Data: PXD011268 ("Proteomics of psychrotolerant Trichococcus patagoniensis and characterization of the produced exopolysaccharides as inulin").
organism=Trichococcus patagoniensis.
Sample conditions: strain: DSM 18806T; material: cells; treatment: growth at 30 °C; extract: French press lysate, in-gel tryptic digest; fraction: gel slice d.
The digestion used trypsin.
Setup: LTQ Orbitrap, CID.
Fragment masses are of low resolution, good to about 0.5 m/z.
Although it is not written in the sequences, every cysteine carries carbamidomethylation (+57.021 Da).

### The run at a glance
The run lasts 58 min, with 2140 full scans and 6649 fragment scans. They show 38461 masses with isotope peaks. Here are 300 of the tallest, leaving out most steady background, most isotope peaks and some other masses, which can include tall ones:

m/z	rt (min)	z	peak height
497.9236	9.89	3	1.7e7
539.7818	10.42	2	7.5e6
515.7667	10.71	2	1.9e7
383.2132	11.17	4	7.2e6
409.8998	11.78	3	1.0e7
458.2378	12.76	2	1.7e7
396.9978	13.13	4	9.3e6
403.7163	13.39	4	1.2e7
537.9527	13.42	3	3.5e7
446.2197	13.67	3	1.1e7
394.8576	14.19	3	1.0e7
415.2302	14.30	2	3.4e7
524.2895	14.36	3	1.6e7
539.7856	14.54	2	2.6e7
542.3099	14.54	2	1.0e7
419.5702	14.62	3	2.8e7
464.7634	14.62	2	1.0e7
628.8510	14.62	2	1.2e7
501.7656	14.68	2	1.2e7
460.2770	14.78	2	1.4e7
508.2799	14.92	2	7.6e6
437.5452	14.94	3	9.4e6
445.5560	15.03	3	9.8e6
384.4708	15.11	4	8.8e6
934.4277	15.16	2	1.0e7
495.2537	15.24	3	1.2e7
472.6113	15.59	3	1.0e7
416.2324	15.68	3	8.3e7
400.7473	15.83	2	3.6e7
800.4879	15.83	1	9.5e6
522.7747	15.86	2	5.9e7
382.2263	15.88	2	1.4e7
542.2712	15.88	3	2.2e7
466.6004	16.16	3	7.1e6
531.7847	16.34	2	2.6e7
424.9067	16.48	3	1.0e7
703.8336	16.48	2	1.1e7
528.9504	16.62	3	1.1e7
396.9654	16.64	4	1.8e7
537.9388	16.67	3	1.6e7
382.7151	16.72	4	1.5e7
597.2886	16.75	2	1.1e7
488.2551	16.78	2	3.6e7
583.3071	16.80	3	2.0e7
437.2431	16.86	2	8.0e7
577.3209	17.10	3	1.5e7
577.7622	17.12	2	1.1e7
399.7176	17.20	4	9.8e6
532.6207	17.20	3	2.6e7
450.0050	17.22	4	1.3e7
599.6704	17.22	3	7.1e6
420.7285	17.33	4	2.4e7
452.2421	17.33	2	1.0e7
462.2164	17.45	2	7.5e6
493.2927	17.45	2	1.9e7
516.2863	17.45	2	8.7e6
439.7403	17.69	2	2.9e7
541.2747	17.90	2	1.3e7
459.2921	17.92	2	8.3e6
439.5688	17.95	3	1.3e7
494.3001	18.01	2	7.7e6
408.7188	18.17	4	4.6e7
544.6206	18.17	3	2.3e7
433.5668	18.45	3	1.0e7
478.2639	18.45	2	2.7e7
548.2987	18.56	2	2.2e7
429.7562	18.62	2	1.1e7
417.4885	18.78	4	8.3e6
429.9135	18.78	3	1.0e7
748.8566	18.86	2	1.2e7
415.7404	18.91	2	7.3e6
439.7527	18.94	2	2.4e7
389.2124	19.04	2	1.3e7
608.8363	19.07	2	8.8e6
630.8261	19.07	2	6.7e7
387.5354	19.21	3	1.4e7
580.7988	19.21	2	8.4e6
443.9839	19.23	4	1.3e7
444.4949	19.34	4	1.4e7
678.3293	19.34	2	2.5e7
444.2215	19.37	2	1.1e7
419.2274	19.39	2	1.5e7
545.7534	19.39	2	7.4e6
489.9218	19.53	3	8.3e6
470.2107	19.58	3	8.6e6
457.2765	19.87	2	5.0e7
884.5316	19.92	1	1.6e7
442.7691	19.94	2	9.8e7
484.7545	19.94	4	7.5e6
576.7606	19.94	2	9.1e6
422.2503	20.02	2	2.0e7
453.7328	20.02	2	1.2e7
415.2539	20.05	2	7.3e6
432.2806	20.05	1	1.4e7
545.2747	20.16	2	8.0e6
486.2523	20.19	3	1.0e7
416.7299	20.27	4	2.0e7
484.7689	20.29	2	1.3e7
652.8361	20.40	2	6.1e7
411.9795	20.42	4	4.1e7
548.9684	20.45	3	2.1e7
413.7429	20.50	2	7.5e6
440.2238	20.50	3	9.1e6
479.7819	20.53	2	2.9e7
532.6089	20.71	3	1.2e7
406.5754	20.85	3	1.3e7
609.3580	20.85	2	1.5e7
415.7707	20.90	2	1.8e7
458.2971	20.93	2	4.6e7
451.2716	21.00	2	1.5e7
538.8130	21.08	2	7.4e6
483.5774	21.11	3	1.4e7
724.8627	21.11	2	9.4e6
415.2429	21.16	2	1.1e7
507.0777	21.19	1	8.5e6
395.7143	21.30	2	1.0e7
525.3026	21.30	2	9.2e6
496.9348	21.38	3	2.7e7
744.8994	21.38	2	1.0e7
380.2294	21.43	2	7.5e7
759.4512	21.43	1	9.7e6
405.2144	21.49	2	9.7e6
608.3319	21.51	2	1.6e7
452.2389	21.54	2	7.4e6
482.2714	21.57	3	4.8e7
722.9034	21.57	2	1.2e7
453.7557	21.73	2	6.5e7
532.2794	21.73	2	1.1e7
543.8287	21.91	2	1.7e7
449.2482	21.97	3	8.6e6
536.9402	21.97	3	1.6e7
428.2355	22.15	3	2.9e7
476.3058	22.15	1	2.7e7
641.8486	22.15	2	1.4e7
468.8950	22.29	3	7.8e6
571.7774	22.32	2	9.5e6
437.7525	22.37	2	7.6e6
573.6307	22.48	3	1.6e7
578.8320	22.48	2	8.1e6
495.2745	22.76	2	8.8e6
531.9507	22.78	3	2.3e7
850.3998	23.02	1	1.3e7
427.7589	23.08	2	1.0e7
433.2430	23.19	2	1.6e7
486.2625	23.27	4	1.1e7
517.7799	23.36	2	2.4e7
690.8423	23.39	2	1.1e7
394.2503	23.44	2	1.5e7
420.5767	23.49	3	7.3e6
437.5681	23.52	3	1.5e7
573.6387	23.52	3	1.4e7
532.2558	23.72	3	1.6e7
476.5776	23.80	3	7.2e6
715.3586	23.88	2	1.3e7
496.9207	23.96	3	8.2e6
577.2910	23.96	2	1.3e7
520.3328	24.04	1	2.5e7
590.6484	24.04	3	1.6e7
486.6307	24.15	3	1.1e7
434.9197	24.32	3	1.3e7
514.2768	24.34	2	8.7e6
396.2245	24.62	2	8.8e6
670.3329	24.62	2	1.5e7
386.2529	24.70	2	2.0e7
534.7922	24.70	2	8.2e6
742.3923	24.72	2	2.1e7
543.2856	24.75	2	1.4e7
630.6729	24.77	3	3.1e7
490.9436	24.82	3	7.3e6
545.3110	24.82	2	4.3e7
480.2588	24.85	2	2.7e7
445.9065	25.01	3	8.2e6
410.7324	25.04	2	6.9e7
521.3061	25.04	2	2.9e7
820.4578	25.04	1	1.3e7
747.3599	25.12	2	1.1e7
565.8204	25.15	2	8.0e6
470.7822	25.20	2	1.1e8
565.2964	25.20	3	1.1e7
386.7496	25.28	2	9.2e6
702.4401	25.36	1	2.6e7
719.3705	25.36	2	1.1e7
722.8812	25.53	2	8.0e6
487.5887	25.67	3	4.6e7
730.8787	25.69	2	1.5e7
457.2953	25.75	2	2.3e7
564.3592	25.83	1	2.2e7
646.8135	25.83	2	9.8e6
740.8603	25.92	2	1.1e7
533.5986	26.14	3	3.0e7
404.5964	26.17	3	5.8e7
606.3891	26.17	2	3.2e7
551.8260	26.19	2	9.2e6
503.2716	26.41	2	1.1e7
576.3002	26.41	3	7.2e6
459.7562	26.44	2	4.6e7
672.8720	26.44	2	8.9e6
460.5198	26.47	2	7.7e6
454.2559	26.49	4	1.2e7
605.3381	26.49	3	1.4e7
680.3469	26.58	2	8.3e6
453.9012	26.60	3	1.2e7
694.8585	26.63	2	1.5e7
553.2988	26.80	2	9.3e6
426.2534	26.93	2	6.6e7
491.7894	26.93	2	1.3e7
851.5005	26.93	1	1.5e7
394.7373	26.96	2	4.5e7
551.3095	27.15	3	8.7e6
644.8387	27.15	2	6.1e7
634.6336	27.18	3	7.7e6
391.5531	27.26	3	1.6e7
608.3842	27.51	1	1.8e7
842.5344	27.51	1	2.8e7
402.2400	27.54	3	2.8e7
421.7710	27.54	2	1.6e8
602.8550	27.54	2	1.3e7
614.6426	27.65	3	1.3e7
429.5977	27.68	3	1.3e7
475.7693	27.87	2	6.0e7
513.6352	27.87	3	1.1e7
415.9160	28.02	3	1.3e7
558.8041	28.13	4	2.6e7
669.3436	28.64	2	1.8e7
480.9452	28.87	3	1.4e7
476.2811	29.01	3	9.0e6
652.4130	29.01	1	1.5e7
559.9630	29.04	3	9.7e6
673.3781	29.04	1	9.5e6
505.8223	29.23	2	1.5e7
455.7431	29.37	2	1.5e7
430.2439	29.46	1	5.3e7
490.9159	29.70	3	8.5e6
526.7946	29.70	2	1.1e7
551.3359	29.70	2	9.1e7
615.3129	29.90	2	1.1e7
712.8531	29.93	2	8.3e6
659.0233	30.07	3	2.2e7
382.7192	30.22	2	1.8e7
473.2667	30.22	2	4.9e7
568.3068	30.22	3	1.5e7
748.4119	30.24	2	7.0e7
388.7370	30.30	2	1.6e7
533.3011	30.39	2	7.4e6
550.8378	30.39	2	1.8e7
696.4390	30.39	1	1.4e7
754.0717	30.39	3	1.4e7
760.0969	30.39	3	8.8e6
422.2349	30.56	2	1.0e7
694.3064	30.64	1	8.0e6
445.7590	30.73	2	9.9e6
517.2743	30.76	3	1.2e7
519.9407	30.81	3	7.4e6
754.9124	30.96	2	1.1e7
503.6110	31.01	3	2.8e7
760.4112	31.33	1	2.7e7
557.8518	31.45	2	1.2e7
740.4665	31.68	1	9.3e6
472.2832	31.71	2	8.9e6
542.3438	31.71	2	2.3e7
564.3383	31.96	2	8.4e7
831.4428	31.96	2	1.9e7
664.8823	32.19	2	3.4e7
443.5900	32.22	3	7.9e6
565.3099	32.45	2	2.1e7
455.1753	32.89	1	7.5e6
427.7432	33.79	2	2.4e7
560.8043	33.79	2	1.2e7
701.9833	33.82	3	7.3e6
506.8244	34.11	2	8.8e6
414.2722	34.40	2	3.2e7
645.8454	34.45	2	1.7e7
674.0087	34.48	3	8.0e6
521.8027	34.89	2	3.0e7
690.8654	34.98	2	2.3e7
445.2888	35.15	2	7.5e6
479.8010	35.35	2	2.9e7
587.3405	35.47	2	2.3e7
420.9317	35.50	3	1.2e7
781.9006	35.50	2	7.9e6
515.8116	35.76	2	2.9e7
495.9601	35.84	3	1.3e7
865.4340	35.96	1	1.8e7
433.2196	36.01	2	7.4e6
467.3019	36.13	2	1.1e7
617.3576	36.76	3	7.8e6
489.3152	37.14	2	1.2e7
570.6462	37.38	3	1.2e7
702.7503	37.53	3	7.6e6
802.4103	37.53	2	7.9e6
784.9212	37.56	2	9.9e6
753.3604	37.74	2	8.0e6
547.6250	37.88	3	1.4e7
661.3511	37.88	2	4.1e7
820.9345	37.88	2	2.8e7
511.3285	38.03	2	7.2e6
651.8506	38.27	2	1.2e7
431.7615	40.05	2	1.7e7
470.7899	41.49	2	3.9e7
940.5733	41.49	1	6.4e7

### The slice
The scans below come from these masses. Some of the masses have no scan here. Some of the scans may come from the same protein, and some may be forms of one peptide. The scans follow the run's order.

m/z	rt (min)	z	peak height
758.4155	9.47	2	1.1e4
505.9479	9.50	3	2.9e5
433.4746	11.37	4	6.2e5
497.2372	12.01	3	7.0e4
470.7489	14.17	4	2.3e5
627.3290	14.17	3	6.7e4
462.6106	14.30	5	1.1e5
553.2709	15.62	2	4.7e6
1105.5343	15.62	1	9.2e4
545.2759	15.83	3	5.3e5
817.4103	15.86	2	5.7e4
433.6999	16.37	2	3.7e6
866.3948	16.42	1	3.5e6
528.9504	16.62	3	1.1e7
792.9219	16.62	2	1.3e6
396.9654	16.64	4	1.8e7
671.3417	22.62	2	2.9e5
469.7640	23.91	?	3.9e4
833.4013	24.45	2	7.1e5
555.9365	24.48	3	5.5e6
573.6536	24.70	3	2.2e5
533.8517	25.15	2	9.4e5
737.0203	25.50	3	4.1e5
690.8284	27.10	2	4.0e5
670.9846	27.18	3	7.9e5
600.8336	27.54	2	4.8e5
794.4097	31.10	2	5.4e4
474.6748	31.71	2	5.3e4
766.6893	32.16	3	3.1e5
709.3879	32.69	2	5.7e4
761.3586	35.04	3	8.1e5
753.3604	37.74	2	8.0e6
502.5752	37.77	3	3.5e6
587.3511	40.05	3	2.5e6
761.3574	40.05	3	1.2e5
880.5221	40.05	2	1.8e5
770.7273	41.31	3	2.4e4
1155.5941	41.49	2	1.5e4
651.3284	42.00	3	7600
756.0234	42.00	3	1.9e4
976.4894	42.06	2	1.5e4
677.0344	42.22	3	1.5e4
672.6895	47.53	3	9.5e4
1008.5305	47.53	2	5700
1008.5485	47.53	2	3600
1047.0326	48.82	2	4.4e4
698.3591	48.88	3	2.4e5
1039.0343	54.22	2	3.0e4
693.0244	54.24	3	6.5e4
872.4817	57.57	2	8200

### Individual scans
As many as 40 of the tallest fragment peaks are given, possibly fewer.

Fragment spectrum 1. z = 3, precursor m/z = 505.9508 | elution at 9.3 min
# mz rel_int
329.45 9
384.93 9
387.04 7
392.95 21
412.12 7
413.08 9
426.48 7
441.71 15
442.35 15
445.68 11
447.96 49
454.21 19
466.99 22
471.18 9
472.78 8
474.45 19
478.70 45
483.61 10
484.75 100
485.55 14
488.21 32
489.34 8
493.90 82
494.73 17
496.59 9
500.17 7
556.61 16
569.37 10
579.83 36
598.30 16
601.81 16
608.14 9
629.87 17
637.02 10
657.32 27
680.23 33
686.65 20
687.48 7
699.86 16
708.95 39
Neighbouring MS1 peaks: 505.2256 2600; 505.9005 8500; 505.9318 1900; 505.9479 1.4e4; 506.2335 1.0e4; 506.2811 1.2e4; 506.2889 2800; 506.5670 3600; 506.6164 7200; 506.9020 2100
Hits:
#1 VGTM(+15.99)TPKKPNSALR - 0.99
Peak identities:
- b9++, 478.70
- b5-H2O, 488.21
- b5-H2O iso1, 489.34
- p-H2O+++, 500.17
- y10++, 556.61
- y11++, 629.87
- y6, 657.32
- y12++, 680.23
- y13++, 708.95

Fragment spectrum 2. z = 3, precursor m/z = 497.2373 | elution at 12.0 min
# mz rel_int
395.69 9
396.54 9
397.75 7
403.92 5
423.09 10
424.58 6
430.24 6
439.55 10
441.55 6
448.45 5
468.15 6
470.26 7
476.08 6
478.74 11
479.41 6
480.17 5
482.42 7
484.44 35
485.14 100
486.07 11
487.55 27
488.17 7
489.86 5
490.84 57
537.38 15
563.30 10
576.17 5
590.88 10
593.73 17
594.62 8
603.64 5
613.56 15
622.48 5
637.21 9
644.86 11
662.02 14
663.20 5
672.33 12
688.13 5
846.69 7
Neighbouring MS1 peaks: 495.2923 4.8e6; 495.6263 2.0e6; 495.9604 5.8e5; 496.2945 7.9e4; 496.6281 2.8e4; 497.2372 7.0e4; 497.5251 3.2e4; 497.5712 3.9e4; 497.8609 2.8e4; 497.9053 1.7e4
Hits: no confident match

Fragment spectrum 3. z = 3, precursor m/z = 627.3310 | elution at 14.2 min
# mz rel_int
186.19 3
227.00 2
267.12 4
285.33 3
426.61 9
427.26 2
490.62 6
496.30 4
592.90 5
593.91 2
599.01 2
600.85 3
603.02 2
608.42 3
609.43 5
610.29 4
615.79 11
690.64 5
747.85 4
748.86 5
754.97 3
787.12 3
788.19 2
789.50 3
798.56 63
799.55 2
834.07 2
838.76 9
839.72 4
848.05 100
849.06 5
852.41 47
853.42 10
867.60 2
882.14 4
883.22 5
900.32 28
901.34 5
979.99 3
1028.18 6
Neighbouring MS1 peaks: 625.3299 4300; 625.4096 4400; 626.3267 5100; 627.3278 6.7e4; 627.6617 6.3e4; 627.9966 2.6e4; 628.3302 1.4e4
Hits:
#1 GKVTNESAIKPEYTGTGK - 0.99
Peak identities:
- b3-H2O, 267.12
- y8++, 426.61
- y9++, 490.62
- y13++, 690.64
- y14++, 747.85
- b8, 787.12
- y15++, 798.56
- b16++ or y16-H2O++, 838.76
- y16++, 848.05
- y8, 852.41
- y8 iso1, 853.42
- b17++, 867.60
- b9, 900.32
- b9 iso1, 901.34

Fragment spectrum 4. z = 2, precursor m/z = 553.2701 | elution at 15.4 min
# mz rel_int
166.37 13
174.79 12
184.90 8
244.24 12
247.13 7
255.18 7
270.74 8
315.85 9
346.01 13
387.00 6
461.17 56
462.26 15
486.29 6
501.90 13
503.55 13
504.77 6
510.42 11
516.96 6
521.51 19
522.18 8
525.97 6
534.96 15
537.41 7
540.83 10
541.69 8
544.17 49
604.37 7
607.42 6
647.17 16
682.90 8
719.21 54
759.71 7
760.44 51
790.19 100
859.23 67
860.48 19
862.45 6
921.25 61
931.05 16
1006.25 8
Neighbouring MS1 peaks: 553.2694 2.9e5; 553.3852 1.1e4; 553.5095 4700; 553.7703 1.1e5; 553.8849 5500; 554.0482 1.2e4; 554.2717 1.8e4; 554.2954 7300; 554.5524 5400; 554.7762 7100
Hits:
#1 IAMADSDVQR - 0.99
Peak identities:
- y1, 174.79
- b2, 184.90
- b3, 315.85
- b4, 387.00
- y8++, 461.17
- b5, 501.90
- y4, 516.96
- p-H2O++, 544.17
- y6, 719.21
- y7, 790.19
- y8, 921.25
- b9, 931.05

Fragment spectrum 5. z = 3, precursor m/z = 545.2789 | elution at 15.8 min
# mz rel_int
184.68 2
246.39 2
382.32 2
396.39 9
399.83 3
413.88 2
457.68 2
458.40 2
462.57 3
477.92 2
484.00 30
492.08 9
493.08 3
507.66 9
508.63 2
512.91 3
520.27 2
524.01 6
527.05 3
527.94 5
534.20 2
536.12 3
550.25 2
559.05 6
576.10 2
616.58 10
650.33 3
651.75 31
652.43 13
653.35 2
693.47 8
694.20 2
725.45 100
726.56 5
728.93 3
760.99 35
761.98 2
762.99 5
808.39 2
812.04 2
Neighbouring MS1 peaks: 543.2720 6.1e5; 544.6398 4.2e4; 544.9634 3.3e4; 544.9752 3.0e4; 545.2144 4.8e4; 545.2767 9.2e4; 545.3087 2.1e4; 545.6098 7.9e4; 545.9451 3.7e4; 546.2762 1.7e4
Hits:
#1 IAM(+15.99)ADSDVQRLPSSK - 0.90
Peak identities:
- y8++, 457.68
- y13+++, 484.00
- y14+++, 507.66
- y10++, 559.05
- y11++, 616.58
- y12++, 651.75
- y13++, 725.45
- y14++, 760.99

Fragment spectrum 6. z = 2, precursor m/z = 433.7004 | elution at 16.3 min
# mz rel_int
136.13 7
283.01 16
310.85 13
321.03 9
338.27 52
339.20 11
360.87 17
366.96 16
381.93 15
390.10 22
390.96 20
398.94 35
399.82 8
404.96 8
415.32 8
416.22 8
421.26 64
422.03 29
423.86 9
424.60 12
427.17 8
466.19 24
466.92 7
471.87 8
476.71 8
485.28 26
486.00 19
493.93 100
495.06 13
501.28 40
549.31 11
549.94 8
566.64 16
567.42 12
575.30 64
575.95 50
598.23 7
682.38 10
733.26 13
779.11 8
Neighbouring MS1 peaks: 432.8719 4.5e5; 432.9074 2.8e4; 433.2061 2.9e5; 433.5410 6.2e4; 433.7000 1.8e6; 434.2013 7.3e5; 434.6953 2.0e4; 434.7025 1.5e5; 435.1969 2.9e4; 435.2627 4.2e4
Hits:
#1 SM(+15.99)GITVQD - 0.90
Peak identities:
- y3, 360.87
- b4, 404.96
- p-H2O++, 424.60
- y5, 575.30
- b7, 733.26
- y7, 779.11

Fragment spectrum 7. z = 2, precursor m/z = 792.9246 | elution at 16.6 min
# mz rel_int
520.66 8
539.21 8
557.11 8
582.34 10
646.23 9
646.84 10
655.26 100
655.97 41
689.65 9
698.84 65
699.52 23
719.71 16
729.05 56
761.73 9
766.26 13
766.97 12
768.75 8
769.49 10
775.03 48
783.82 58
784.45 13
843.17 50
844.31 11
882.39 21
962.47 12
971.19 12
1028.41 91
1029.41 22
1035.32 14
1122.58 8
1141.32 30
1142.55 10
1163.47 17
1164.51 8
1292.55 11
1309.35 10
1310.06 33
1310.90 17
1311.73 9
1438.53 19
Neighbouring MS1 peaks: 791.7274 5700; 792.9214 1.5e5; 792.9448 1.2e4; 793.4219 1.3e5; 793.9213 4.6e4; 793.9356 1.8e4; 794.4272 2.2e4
Hits:
#1 STSPALGKGYNSFKK - 0.99
Peak identities:
- b6-H2O, 539.21
- b6, 557.11
- b12++, 582.34
- y12++, 655.26
- y13++, 698.84
- b14++, 719.71
- p-H2O++, 783.82
- y7, 843.17
- y7 iso1, 844.31
- b10, 962.47
- y8, 971.19
- y9, 1028.41
- y9 iso1, 1029.41
- y10, 1141.32
- b12, 1163.47
- b12 iso1, 1164.51
- b13-H2O or y12-NH3, 1292.55
- b14, 1438.53

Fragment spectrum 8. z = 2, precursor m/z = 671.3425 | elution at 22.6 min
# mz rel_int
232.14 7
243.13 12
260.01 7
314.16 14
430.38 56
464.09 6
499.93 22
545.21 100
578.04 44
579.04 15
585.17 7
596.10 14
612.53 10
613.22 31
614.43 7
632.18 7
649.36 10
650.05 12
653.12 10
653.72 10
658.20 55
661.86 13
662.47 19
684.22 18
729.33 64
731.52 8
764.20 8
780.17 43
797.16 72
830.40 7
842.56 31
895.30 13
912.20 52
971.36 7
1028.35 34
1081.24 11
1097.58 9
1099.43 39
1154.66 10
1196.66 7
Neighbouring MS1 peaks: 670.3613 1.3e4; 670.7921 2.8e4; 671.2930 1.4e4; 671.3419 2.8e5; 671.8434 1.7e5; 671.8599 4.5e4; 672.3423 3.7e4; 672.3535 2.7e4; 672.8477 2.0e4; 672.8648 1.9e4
Hits:
#1 NQAGEIAIDPTGR - 0.99
Peak identities:
- y2, 232.14
- b2, 243.13
- b3, 314.16
- y4, 430.38
- b5, 499.93
- y5, 545.21
- a6, 585.17
- b6-NH3, 596.10
- b6, 613.22
- y6, 658.20
- p-H2O++, 662.47
- b7, 684.22
- y7, 729.33
- b8, 797.16
- y8, 842.56
- b9-NH3, 895.30
- b9, 912.20
- y9, 971.36
- y10, 1028.35
- y11, 1099.43

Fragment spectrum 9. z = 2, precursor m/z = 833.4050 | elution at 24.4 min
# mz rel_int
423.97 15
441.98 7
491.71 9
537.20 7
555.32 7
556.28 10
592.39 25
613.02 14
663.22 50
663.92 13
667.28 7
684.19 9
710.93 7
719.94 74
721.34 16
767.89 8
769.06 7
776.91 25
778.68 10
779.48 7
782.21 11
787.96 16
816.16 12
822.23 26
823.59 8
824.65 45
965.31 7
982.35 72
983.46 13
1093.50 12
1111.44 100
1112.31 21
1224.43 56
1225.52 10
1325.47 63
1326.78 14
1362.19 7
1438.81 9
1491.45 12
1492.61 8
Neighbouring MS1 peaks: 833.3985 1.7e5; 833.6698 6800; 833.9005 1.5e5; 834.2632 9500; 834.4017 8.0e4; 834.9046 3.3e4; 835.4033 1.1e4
Hits:
#1 LNITLECTECKER - 0.99
Peak identities:
- b4, 441.98
- y7++, 491.71
- b5-H2O, 537.20
- b5, 555.32
- y8++, 556.28
- y4, 592.39
- y9++, 613.02
- y10++, 663.22
- b6-NH3, 667.28
- b6, 684.19
- y11-H2O++, 710.93
- y11++, 719.94
- y5, 721.34
- y12-H2O++, 767.89
- y12++, 776.91
- y6, 822.23
- p-H2O++, 824.65
- y7-NH3, 965.31
- y7, 982.35
- y7 iso1, 983.46
- y8-H2O, 1093.50
- y8, 1111.44
- y8 iso1, 1112.31
- y9, 1224.43
- y9 iso1, 1225.52
- y10, 1325.47
- y11, 1438.81
- b12, 1491.45
- b12 iso1, 1492.61

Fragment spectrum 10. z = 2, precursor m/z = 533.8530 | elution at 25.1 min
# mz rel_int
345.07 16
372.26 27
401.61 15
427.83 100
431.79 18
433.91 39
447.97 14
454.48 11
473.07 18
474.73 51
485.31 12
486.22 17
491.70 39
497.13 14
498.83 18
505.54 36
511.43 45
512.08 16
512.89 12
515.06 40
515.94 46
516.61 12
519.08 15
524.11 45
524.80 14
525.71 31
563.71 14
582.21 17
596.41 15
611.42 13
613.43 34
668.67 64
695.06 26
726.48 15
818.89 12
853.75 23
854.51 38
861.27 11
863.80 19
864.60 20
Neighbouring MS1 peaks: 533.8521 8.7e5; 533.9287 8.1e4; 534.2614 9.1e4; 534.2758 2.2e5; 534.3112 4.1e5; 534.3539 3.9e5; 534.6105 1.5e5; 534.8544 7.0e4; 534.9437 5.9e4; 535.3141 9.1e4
Hits:
#1 LVKLQIPAGK - 0.95
Peak identities:
- y4, 372.26
- y8++, 427.83
- b4, 454.48
- y5, 485.31
- p-H2O++, 524.80
- b5, 582.21
- y6, 613.43
- y7, 726.48
- y8, 854.51

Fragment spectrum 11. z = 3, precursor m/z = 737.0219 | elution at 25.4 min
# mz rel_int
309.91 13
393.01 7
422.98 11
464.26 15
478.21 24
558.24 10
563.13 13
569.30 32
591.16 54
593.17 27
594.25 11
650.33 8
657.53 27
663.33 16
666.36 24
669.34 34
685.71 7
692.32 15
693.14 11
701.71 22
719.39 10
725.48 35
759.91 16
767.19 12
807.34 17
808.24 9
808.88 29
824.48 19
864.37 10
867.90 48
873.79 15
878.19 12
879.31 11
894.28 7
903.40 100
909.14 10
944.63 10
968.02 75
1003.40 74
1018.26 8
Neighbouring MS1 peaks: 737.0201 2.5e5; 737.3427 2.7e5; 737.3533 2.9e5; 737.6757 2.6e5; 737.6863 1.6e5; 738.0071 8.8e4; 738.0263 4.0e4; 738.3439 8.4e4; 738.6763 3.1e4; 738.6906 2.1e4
Hits:
#1 EIAETKM(+15.99)VDLNAADVEAAM(+15.99)R - 0.90
Peak identities:
- y3, 393.01
- y4, 464.26
- y5, 593.17
- y5 iso1, 594.25
- y18-H2O+++, 650.33
- b12-H2O++, 657.53
- b12++, 666.36
- y6, 692.32
- b13++, 701.71
- y7, 807.34
- y7 iso1, 808.24
- b15++, 808.88
- y15-H2O++, 824.48
- b16-H2O++, 864.37
- b16++, 873.79
- y8, 878.19
- b17++, 909.14
- b18++, 944.63
- b19++, 1018.26

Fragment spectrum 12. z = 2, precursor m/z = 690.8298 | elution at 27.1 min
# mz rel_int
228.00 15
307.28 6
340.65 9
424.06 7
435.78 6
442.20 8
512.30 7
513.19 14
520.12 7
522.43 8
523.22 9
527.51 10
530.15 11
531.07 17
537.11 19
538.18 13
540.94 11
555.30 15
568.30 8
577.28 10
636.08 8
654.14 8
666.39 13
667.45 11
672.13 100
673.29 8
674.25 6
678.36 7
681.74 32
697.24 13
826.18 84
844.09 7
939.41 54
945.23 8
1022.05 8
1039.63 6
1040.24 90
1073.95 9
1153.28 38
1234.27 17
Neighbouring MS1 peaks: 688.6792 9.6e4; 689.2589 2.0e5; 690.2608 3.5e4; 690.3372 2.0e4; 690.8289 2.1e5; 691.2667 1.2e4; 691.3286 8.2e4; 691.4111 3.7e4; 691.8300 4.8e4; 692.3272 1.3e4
Compared with scan 9, this peptide measures about 285.15 Da lighter. The peaks in common include that scan's b4 and b5. Moved by the same mass: scan 9's y6 to 537.11 (y4 here), y7 to 697.24 (y5 here), y8 to 826.18 (y6 here), y9 to 939.41 (y7 here), y10 to 1040.24 (y8 here).
Hits:
#1 LNITLECTECK - 0.99
Peak identities:
- b2, 228.00
- b4-H2O, 424.06
- b4, 442.20
- y4-NH3, 520.12
- y4, 537.11
- b5, 555.30
- y9-H2O++, 568.30
- y9++, 577.28
- b6-H2O, 666.39
- p-H2O++, 681.74
- y5, 697.24
- y6, 826.18
- b7, 844.09
- y7, 939.41
- b8, 945.23
- y8, 1040.24
- y9, 1153.28
- b10, 1234.27

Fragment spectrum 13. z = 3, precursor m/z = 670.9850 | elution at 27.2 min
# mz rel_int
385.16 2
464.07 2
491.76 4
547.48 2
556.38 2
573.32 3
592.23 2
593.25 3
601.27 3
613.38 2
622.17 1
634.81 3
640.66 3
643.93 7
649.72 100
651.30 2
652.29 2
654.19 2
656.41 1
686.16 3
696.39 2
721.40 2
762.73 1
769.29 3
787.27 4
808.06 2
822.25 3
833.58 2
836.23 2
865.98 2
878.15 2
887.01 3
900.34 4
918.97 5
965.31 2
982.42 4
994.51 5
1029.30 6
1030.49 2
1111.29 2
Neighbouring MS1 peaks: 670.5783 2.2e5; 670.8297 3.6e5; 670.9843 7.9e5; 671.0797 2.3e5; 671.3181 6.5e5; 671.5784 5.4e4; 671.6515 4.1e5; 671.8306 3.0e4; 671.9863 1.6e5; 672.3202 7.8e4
Against scan 9, this peptide measures about 345.14 Da heavier. Recurring here: scan 9's y4, y5, y6, y7, y7++ and y8. Moved by the same mass: that scan's b4 to 787.27 (b6 here), b5 to 900.34 (b7 here), b6 to 1029.30 (b8 here).
Hits:
#1 (+42.01)-M(+15.99)RLNITLECTECKER - 0.99
Peak identities:
- y7++, 491.76
- b4, 573.32
- y4, 592.23
- b5, 686.16
- y5, 721.40
- b6-H2O, 769.29
- b6, 787.27
- y6, 822.25
- b7, 900.34
- b14++, 918.97
- y7, 982.42
- b8, 1029.30
- b8 iso1, 1030.49
- y8, 1111.29

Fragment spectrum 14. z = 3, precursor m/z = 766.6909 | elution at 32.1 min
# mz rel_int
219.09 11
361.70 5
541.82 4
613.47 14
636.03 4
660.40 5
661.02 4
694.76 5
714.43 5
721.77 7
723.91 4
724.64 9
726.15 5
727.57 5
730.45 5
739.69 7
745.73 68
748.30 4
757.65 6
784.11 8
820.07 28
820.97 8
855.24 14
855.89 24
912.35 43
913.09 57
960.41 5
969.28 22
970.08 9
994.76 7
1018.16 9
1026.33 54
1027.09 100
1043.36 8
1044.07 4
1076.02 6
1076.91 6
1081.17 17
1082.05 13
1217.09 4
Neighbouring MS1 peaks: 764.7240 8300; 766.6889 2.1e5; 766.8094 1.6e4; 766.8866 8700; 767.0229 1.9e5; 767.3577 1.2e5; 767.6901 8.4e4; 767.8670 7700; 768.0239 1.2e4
Hits:
#1 M(+15.99)VDLNAADVEAAMRM(+31.99)VEGTAR - 0.25
#2 M(+15.99)VDLNAADVEAAM(+31.99)RMVEGTAR - 0.10
Peak identities (top candidate):
- a2, 219.09
- y9++, 541.82
- b6, 660.40
- b7-NH3, 714.43
- y14++, 784.11
- y15++, 820.07
- y16++, 855.89
- y17++, 912.35
- y18++, 969.28
- b19-H2O++ or y19-NH3++, 1018.16
- y19++, 1026.33
- y20++, 1076.02

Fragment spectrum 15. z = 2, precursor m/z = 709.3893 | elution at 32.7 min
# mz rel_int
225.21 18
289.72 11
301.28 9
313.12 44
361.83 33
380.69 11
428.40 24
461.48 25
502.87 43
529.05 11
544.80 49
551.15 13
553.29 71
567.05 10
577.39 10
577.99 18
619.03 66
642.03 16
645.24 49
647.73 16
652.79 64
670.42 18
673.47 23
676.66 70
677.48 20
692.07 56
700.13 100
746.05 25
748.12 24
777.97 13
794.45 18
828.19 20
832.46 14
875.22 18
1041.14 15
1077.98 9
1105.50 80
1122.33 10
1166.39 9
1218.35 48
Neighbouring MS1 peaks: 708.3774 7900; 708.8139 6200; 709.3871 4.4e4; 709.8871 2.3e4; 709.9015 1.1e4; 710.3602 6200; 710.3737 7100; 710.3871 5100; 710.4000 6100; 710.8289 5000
Hits: none found

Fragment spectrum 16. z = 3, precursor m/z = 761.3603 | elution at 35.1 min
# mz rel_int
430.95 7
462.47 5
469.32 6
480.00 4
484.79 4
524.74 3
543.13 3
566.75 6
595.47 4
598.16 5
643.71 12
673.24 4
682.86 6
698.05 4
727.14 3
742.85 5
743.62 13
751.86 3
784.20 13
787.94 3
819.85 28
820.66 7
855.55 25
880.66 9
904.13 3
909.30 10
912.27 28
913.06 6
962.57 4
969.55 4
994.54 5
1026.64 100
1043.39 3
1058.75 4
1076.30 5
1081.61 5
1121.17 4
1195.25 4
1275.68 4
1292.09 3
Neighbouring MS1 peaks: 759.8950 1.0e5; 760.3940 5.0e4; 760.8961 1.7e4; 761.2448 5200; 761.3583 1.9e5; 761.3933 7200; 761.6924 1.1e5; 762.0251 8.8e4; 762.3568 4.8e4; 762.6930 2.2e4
Hits:
#1 MVDLNAADVEAAM(+15.99)RM(+15.99)VEGTAR - 0.90
Peak identities:
- y13++, 727.14
- b14-H2O++, 743.62
- y14++, 784.20
- y15++, 819.85
- y16++, 855.55
- y17++ or b9-NH3, 912.27
- y19++, 1026.64
- y20++, 1076.30

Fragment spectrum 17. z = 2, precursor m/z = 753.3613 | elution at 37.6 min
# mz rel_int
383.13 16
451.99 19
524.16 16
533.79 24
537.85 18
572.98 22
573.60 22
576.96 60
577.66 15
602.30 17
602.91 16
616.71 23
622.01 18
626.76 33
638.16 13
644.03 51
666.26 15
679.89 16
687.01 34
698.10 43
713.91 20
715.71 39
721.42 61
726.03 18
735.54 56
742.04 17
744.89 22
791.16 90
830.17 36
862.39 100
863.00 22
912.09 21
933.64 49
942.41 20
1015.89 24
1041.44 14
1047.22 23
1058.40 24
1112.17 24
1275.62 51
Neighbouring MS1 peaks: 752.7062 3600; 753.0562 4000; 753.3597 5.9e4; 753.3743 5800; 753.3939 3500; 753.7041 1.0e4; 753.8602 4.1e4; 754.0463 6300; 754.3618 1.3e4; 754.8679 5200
Hits:
#1 MVDLNAADVEAAMR - 0.99
Peak identities:
- y10++, 524.16
- b5, 572.98
- y5, 576.96
- y12++, 638.16
- b6, 644.03
- y7, 791.16
- b8, 830.17
- y8, 862.39
- y9, 933.64
- b10-NH3, 1041.44
- y10, 1047.22
- b10, 1058.40
- y12, 1275.62

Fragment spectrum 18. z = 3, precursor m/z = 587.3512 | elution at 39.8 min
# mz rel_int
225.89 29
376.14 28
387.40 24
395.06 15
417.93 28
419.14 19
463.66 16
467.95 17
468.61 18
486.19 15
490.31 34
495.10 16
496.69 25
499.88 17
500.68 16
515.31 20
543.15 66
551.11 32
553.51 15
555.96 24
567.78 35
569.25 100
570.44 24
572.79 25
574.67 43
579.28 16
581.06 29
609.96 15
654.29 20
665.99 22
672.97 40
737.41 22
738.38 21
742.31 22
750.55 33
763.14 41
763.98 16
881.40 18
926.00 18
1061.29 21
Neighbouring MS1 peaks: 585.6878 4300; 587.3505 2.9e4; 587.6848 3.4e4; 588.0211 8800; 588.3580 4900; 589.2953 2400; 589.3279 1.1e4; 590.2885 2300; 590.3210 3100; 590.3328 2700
Hits:
#1 SFTFITKTPPAPVLLK - 0.90
Peak identities:
- y8++, 417.93
- b8++, 463.66
- y9++, 468.61
- y5, 569.25
- y5 iso1, 570.44
- y7, 737.41
- y14++, 763.14

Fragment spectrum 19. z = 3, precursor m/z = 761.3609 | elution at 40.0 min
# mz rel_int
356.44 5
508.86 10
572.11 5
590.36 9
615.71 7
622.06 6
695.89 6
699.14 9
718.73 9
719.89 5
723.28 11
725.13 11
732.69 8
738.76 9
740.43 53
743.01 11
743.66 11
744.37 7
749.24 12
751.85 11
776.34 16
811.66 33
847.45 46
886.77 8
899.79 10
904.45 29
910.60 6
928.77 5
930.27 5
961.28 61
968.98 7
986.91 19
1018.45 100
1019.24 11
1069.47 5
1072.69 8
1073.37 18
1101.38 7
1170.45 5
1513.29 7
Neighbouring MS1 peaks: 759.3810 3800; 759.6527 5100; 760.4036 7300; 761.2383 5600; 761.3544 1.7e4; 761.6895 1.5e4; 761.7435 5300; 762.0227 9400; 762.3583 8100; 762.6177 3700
Hits:
#1 M(+15.99)VDLNAADVEAAMRM(+15.99)VEGTAR - 0.55
#2 M(+15.99)VDLNAADVEAAM(+15.99)RMVEGTAR - 0.30
Peak identities (top candidate):
- b5-NH3, 572.11
- y13++, 718.73
- y14++, 776.34
- y15++, 811.66
- y16++, 847.45
- y17++, 904.45
- y18++, 961.28
- y19++, 1018.45

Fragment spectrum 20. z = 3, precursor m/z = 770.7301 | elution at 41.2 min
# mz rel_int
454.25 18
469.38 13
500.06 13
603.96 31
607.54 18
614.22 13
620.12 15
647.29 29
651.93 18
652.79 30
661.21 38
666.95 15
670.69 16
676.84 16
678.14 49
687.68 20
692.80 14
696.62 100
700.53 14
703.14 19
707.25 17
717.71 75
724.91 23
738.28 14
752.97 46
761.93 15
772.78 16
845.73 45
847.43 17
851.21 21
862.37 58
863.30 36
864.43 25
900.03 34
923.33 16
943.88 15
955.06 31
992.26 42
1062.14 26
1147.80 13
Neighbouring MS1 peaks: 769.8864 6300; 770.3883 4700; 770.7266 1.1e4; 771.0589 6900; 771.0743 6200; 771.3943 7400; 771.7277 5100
Hits:
#1 ASPAPPVGPALGQAQVNIMGFCK - 0.90
Peak identities:
- y3, 454.25
- y12++, 676.84
- y6-NH3, 738.28
- y16++ or b10, 845.73
- y18++, 943.88
- y19++, 992.26

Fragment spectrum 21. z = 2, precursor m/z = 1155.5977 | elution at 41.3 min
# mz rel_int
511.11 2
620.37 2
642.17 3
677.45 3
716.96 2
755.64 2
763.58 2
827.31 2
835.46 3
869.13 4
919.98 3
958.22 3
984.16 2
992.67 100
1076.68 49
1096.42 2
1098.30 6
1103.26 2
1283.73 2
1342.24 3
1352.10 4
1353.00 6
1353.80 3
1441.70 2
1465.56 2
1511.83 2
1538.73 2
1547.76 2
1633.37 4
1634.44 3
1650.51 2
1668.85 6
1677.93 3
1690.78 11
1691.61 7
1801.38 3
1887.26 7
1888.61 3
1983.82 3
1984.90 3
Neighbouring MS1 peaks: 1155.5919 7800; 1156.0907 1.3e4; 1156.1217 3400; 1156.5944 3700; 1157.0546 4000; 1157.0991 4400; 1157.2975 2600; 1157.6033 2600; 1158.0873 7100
Hits:
#1 ASPAPPVGPALGQAQVNIMGFCK - 0.99
Peak identities:
- y4, 511.11
- b7, 620.37
- y5, 642.17
- b8, 677.45
- b10-H2O, 827.31
- y7, 869.13
- b11, 958.22
- y19++, 992.67
- y21++, 1076.68
- y9, 1096.42
- b16, 1441.70
- b17-NH3, 1538.73
- b18, 1668.85
- y16, 1690.78
- y16 iso1, 1691.61
- y19, 1983.82
- y19 iso1, 1984.90

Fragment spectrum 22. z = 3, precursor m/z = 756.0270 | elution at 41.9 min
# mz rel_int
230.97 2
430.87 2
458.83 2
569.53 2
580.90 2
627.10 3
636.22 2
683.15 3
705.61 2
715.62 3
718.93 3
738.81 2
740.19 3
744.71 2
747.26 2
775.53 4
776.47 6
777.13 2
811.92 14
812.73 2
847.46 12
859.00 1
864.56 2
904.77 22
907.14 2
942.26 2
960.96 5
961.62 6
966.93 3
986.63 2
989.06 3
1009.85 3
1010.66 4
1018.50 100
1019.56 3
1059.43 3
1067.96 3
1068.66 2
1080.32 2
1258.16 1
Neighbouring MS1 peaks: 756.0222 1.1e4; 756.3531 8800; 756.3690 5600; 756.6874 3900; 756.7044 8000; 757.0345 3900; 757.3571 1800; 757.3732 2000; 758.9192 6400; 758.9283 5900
Relative to scan 16, the neutral mass is about 16.00 Da lighter. Shifted by that mass, divided by the ion's charge: scan 16's y13++ to 718.93, y14++ to 776.47, y15++ to 811.92, y16++ to 847.46, y19++ to 1018.50.
Hits:
#1 MVDLNAADVEAAMRM(+15.99)VEGTAR - 0.60
#2 MVDLNAADVEAAM(+15.99)RMVEGTAR - 0.35
Peak identities (top candidate):
- b2, 230.97
- y13++, 718.93
- b14++, 744.71
- y14++, 776.47
- y15++, 811.92
- y16++, 847.46
- y17++, 904.77
- y19++, 1018.50
- y20++, 1067.96

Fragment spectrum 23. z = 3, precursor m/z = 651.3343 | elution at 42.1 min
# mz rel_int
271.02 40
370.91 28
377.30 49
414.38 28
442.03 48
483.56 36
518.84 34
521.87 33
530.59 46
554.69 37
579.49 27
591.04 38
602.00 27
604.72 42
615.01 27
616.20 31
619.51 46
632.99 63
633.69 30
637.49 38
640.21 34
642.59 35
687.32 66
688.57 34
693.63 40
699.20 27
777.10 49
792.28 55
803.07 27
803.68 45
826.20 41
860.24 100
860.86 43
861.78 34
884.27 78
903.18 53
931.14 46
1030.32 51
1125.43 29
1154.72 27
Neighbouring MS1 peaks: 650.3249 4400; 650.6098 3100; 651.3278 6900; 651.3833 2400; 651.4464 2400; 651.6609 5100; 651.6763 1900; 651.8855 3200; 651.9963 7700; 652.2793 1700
Hits:
#1 ALGAFVDETQQNVEGFVK - 0.90
Peak identities:
- y5, 579.49
- y11++, 640.21
- b13++, 687.32
- y7, 792.28
- y16++, 884.27

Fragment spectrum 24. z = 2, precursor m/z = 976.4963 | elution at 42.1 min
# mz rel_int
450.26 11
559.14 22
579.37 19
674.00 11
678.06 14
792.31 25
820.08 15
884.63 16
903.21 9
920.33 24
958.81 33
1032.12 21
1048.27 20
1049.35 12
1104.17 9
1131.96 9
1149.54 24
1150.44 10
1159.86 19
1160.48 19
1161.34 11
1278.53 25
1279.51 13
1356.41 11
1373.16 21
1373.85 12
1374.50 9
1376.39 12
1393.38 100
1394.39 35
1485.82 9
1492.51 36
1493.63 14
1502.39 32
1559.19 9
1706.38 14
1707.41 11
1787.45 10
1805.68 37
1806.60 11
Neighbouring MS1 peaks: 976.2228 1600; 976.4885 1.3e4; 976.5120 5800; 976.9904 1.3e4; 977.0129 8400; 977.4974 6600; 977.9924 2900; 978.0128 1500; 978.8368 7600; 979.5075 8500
Same neutral mass as scan 23, in a different charge state and at about the same time. The peaks in common include that scan's y5, y7 and y16++.
Hits:
#1 ALGAFVDETQQNVEGFVK - 0.99
Peak identities:
- y4, 450.26
- b6, 559.14
- y5, 579.37
- b7, 674.00
- y6, 678.06
- y7, 792.31
- y16++, 884.63
- y8-NH3, 903.21
- y8, 920.33
- b10, 1032.12
- y9, 1048.27
- y9 iso1, 1049.35
- y10, 1149.54
- y10 iso1, 1150.44
- b11, 1160.48
- b11 iso1, 1161.34
- y11, 1278.53
- y11 iso1, 1279.51
- b13-NH3, 1356.41
- y12-NH3, 1376.39
- y12, 1393.38
- y12 iso1, 1394.39
- y13, 1492.51
- y13 iso1, 1493.63
- b14, 1502.39
- b17, 1805.68
- b17 iso1, 1806.60

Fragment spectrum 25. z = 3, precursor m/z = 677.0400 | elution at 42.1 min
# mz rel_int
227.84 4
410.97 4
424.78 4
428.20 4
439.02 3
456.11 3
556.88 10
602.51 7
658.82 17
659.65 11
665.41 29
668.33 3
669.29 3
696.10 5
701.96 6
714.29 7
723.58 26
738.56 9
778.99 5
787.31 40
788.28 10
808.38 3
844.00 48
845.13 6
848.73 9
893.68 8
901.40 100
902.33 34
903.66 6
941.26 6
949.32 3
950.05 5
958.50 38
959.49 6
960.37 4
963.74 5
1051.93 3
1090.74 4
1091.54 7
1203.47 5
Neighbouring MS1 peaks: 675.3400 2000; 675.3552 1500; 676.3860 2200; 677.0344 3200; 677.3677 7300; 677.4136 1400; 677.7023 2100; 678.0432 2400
Hits:
#1 LNDLQEIILEPNFTNKK - 0.99
Peak identities:
- y7++, 424.78
- b4, 456.11
- y10++, 602.51
- y11++, 658.82
- y12++, 723.58
- y13++, 787.31
- b7-H2O, 808.38
- y14++, 844.00
- y7, 848.73
- y15++, 901.40
- y16++, 958.50
- y9, 1090.74

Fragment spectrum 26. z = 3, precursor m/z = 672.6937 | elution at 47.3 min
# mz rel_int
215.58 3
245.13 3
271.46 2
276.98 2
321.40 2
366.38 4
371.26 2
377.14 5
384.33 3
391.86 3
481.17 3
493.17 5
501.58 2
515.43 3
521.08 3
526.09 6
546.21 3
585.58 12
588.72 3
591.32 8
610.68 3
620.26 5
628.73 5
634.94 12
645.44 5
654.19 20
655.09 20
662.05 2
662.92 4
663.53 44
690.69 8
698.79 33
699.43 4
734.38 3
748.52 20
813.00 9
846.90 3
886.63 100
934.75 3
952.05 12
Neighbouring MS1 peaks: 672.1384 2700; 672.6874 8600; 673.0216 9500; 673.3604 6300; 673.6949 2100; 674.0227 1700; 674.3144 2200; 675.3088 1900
Hits:
#1 IMFEVAGVPEEVAREALR - 0.90
Peak identities:
- b2, 245.13
- b4, 521.08
- y10++, 585.58
- y16+++, 591.32
- b5, 620.26
- y11++, 634.94
- y12++, 663.53
- y13-NH3++, 690.69
- y13++, 698.79
- y14++ or b7, 748.52
- y15++, 813.00
- y16++, 886.63
- y17++, 952.05

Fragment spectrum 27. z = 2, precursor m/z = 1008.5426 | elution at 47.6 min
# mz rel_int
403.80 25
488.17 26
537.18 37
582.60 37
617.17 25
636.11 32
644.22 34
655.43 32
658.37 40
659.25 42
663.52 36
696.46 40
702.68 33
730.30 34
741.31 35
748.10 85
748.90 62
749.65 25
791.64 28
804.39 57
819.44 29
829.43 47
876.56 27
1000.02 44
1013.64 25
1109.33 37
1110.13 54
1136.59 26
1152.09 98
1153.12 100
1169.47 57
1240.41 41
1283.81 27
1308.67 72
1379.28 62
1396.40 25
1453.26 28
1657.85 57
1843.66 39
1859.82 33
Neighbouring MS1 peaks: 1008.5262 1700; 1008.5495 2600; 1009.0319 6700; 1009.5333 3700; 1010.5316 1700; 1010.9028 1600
Hits:
#1 IMFEVAGVPEEVAREALR - 0.90
Peak identities:
- y4, 488.17
- y9++, 537.18
- y5, 644.22
- y12++, 663.52
- b7-H2O, 730.30
- b7, 748.10
- a8, 819.44
- b15++ or b8-H2O, 829.43
- y10, 1169.47
- y13, 1396.40
- b15, 1657.85

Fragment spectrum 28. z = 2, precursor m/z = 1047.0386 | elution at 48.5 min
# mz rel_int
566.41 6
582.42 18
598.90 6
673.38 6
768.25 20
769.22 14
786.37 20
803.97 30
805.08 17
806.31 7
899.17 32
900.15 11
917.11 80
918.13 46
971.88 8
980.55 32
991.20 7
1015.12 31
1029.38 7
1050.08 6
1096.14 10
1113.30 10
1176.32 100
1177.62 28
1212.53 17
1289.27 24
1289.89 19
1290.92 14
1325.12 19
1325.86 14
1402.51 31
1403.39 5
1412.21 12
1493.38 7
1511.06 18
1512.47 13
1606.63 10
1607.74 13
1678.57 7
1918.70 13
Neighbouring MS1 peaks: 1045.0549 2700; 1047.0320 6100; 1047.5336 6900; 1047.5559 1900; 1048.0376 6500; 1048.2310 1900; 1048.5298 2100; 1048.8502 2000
Hits:
#1 TADQAGM(+15.99)IIPVVISVYEDR - 0.99
Peak identities:
- y6, 768.25
- b8-H2O, 786.37
- y14++ or b8, 803.97
- b9-H2O, 899.17
- b9-H2O iso1, 900.15
- b9, 917.11
- b9 iso1, 918.13
- y8, 980.55
- b11, 1113.30
- y10, 1176.32
- b12, 1212.53
- y11, 1289.27
- y12, 1402.51
- y12 iso1, 1403.39
- y14, 1606.63
- b18, 1918.70

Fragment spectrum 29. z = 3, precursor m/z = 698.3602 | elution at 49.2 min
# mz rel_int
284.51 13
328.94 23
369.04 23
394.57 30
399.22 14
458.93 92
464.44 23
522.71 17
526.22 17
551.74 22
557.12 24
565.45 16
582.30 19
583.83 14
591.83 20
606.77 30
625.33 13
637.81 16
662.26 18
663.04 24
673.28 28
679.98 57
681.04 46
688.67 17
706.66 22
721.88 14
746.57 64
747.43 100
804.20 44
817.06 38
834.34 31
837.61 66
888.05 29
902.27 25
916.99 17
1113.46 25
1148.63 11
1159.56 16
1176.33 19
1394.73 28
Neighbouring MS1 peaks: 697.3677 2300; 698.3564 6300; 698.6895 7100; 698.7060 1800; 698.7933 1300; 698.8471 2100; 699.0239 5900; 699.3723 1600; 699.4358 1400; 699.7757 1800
Hits:
#1 TADQAGM(+15.99)IIPVVISVYEDR - 0.90
Peak identities:
- b9++, 458.93
- b11++, 557.12
- y4, 582.30
- b12++, 606.77
- b14++, 706.66
- b15-H2O++, 747.43
- b8, 804.20
- b16++, 837.61
- b17++, 902.27
- b11, 1113.46
- y10, 1176.33

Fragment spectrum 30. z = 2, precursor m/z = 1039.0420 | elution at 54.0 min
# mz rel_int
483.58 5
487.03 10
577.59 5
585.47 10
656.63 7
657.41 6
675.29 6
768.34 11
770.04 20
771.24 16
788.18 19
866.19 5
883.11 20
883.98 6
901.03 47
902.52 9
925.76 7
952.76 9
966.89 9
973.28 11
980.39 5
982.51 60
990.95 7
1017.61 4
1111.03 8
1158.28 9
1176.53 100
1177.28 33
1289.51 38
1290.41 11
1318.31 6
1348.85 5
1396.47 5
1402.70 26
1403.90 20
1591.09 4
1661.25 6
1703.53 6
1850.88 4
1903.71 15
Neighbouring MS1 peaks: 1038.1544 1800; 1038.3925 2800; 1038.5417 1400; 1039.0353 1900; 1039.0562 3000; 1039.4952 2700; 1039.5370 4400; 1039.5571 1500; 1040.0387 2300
Relative to scan 28, this peptide measures about 15.99 Da lighter. Shared peaks include scan 28's y6, y10, y11 and y12. Moved by the same mass: scan 28's b9 to 901.03.
Hits:
#1 TADQAGMIIPVVISVYEDR - 0.90
Peak identities:
- b5, 487.03
- b7, 675.29
- y6, 768.34
- b8-H2O, 770.04
- b8, 788.18
- b9-H2O, 883.11
- b9-H2O iso1, 883.98
- b9, 901.03
- y17++, 952.76
- y10, 1176.53
- y11, 1289.51
- y11 iso1, 1290.41
- b14, 1396.47
- y12, 1402.70

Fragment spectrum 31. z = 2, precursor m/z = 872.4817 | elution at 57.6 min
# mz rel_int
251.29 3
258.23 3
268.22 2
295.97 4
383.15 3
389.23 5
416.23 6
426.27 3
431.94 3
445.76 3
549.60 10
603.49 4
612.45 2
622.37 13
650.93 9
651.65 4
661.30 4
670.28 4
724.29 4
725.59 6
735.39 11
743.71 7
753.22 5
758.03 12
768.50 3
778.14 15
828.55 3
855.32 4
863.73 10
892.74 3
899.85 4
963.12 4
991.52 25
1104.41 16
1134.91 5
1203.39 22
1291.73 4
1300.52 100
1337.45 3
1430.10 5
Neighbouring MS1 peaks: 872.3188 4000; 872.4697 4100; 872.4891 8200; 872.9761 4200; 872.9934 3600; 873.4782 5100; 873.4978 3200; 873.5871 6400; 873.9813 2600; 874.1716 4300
Hits:
#1 LGSWPVLPIFQVMEK - 0.99
Peak identities:
- a4, 416.23
- b6-H2O, 622.37
- y11++, 650.93
- y12++, 743.71
- b7, 753.22
- y13-H2O++, 778.14
- y8, 991.52
- y9, 1104.41
- y10, 1203.39
- y11, 1300.52
- b12, 1337.45

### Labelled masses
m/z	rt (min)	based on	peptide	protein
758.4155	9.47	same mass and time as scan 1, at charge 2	VGTM(+15.99)TPKKPNSALR	rpsL
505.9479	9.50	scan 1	VGTM(+15.99)TPKKPNSALR	rpsL
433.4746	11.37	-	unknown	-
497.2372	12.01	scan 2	unknown	-
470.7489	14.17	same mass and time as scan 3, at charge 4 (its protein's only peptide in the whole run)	GKVTNESAIKPEYTGTGK	Uncharacterized protein (AIM24 family) (A0A2T5IEH8) (rests on one peptide)
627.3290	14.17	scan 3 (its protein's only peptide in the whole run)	GKVTNESAIKPEYTGTGK	Uncharacterized protein (AIM24 family) (A0A2T5IEH8) (rests on one peptide)
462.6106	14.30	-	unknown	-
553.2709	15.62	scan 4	IAMADSDVQR	hisB
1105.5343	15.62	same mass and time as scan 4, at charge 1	IAMADSDVQR	hisB
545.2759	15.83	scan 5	IAM(+15.99)ADSDVQRLPSSK	hisB
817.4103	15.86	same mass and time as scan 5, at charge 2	IAM(+15.99)ADSDVQRLPSSK	hisB
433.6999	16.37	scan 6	SM(+15.99)GITVQD	rplK
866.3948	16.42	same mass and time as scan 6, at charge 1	SM(+15.99)GITVQD	rplK
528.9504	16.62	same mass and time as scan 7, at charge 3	STSPALGKGYNSFKK	rpsL
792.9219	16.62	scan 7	STSPALGKGYNSFKK	rpsL
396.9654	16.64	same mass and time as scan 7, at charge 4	STSPALGKGYNSFKK	rpsL
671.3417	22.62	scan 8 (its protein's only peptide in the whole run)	NQAGEIAIDPTGR	YlxR domain-containing protein (A0A2T5IKA5) (rests on one peptide)
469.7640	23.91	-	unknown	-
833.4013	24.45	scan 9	LNITLECTECKER	rpmG
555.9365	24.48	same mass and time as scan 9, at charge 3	LNITLECTECKER	rpmG
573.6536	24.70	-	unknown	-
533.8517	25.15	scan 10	LVKLQIPAGK	rplK
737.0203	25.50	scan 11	EIAETKM(+15.99)VDLNAADVEAAM(+15.99)R	rplK
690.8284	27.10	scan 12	LNITLECTECK	rpmG
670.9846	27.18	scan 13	(+42.01)-M(+15.99)RLNITLECTECKER	rpmG
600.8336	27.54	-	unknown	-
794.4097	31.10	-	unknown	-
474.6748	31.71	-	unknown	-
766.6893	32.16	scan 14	M(+15.99)VDLNAADVEAAMRM(+31.99)VEGTAR (only a guess)	rplK, if the peptide is right
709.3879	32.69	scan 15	unknown	-
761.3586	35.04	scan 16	MVDLNAADVEAAM(+15.99)RM(+15.99)VEGTAR	rplK
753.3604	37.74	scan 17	MVDLNAADVEAAMR	rplK
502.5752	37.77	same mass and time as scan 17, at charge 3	MVDLNAADVEAAMR	rplK
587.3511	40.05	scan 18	SFTFITKTPPAPVLLK	rplK
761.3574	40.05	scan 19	M(+15.99)VDLNAADVEAAMRM(+15.99)VEGTAR (site uncertain)	rplK
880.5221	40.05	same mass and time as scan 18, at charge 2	SFTFITKTPPAPVLLK	rplK
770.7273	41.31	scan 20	ASPAPPVGPALGQAQVNIMGFCK	rplK
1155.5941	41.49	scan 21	ASPAPPVGPALGQAQVNIMGFCK	rplK
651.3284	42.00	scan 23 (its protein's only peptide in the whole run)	ALGAFVDETQQNVEGFVK	argG (rests on one peptide)
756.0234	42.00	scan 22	MVDLNAADVEAAMRM(+15.99)VEGTAR (site uncertain)	rplK
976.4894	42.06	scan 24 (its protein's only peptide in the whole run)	ALGAFVDETQQNVEGFVK	argG (rests on one peptide)
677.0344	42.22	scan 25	LNDLQEIILEPNFTNKK	Uncharacterized protein DUF1788 (A0A2T5IHM1)
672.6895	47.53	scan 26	IMFEVAGVPEEVAREALR	rplP
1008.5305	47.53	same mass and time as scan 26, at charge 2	IMFEVAGVPEEVAREALR	rplP
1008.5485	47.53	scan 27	IMFEVAGVPEEVAREALR	rplP
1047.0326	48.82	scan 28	TADQAGM(+15.99)IIPVVISVYEDR	rplK
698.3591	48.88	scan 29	TADQAGM(+15.99)IIPVVISVYEDR	rplK
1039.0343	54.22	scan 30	TADQAGMIIPVVISVYEDR	rplK
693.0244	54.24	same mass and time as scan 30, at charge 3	TADQAGMIIPVVISVYEDR	rplK
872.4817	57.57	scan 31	LGSWPVLPIFQVMEK	purM

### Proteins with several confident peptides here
- Scans 1 and 7: 2 peptides of Small ribosomal subunit protein uS12 (rpsL, A0A2T5IPA5). These scans cover residues 19-33 and 50-63 of its 138 residues.
- Scans 4 and 5: 2 peptides of Imidazoleglycerol-phosphate dehydratase (hisB, A0A2T5ID97). These scans cover residues 174-188 of its 192 residues.
- Scans 6, 10, 11, 16, 17, 18, 19, 20, 21, 22, 28, 29 and 30: 8 peptides of Large ribosomal subunit protein uL11 (rplK, A0A2T5IJA7). These scans cover residues 8-40, 46-80 and 107-141 of its 141 residues. Scan 14 may belong here too.
- Scans 9, 12 and 13: 3 peptides of Large ribosomal subunit protein bL33 (rpmG, A0A2T5ILD9). These scans cover residues 1-15 of its 49 residues.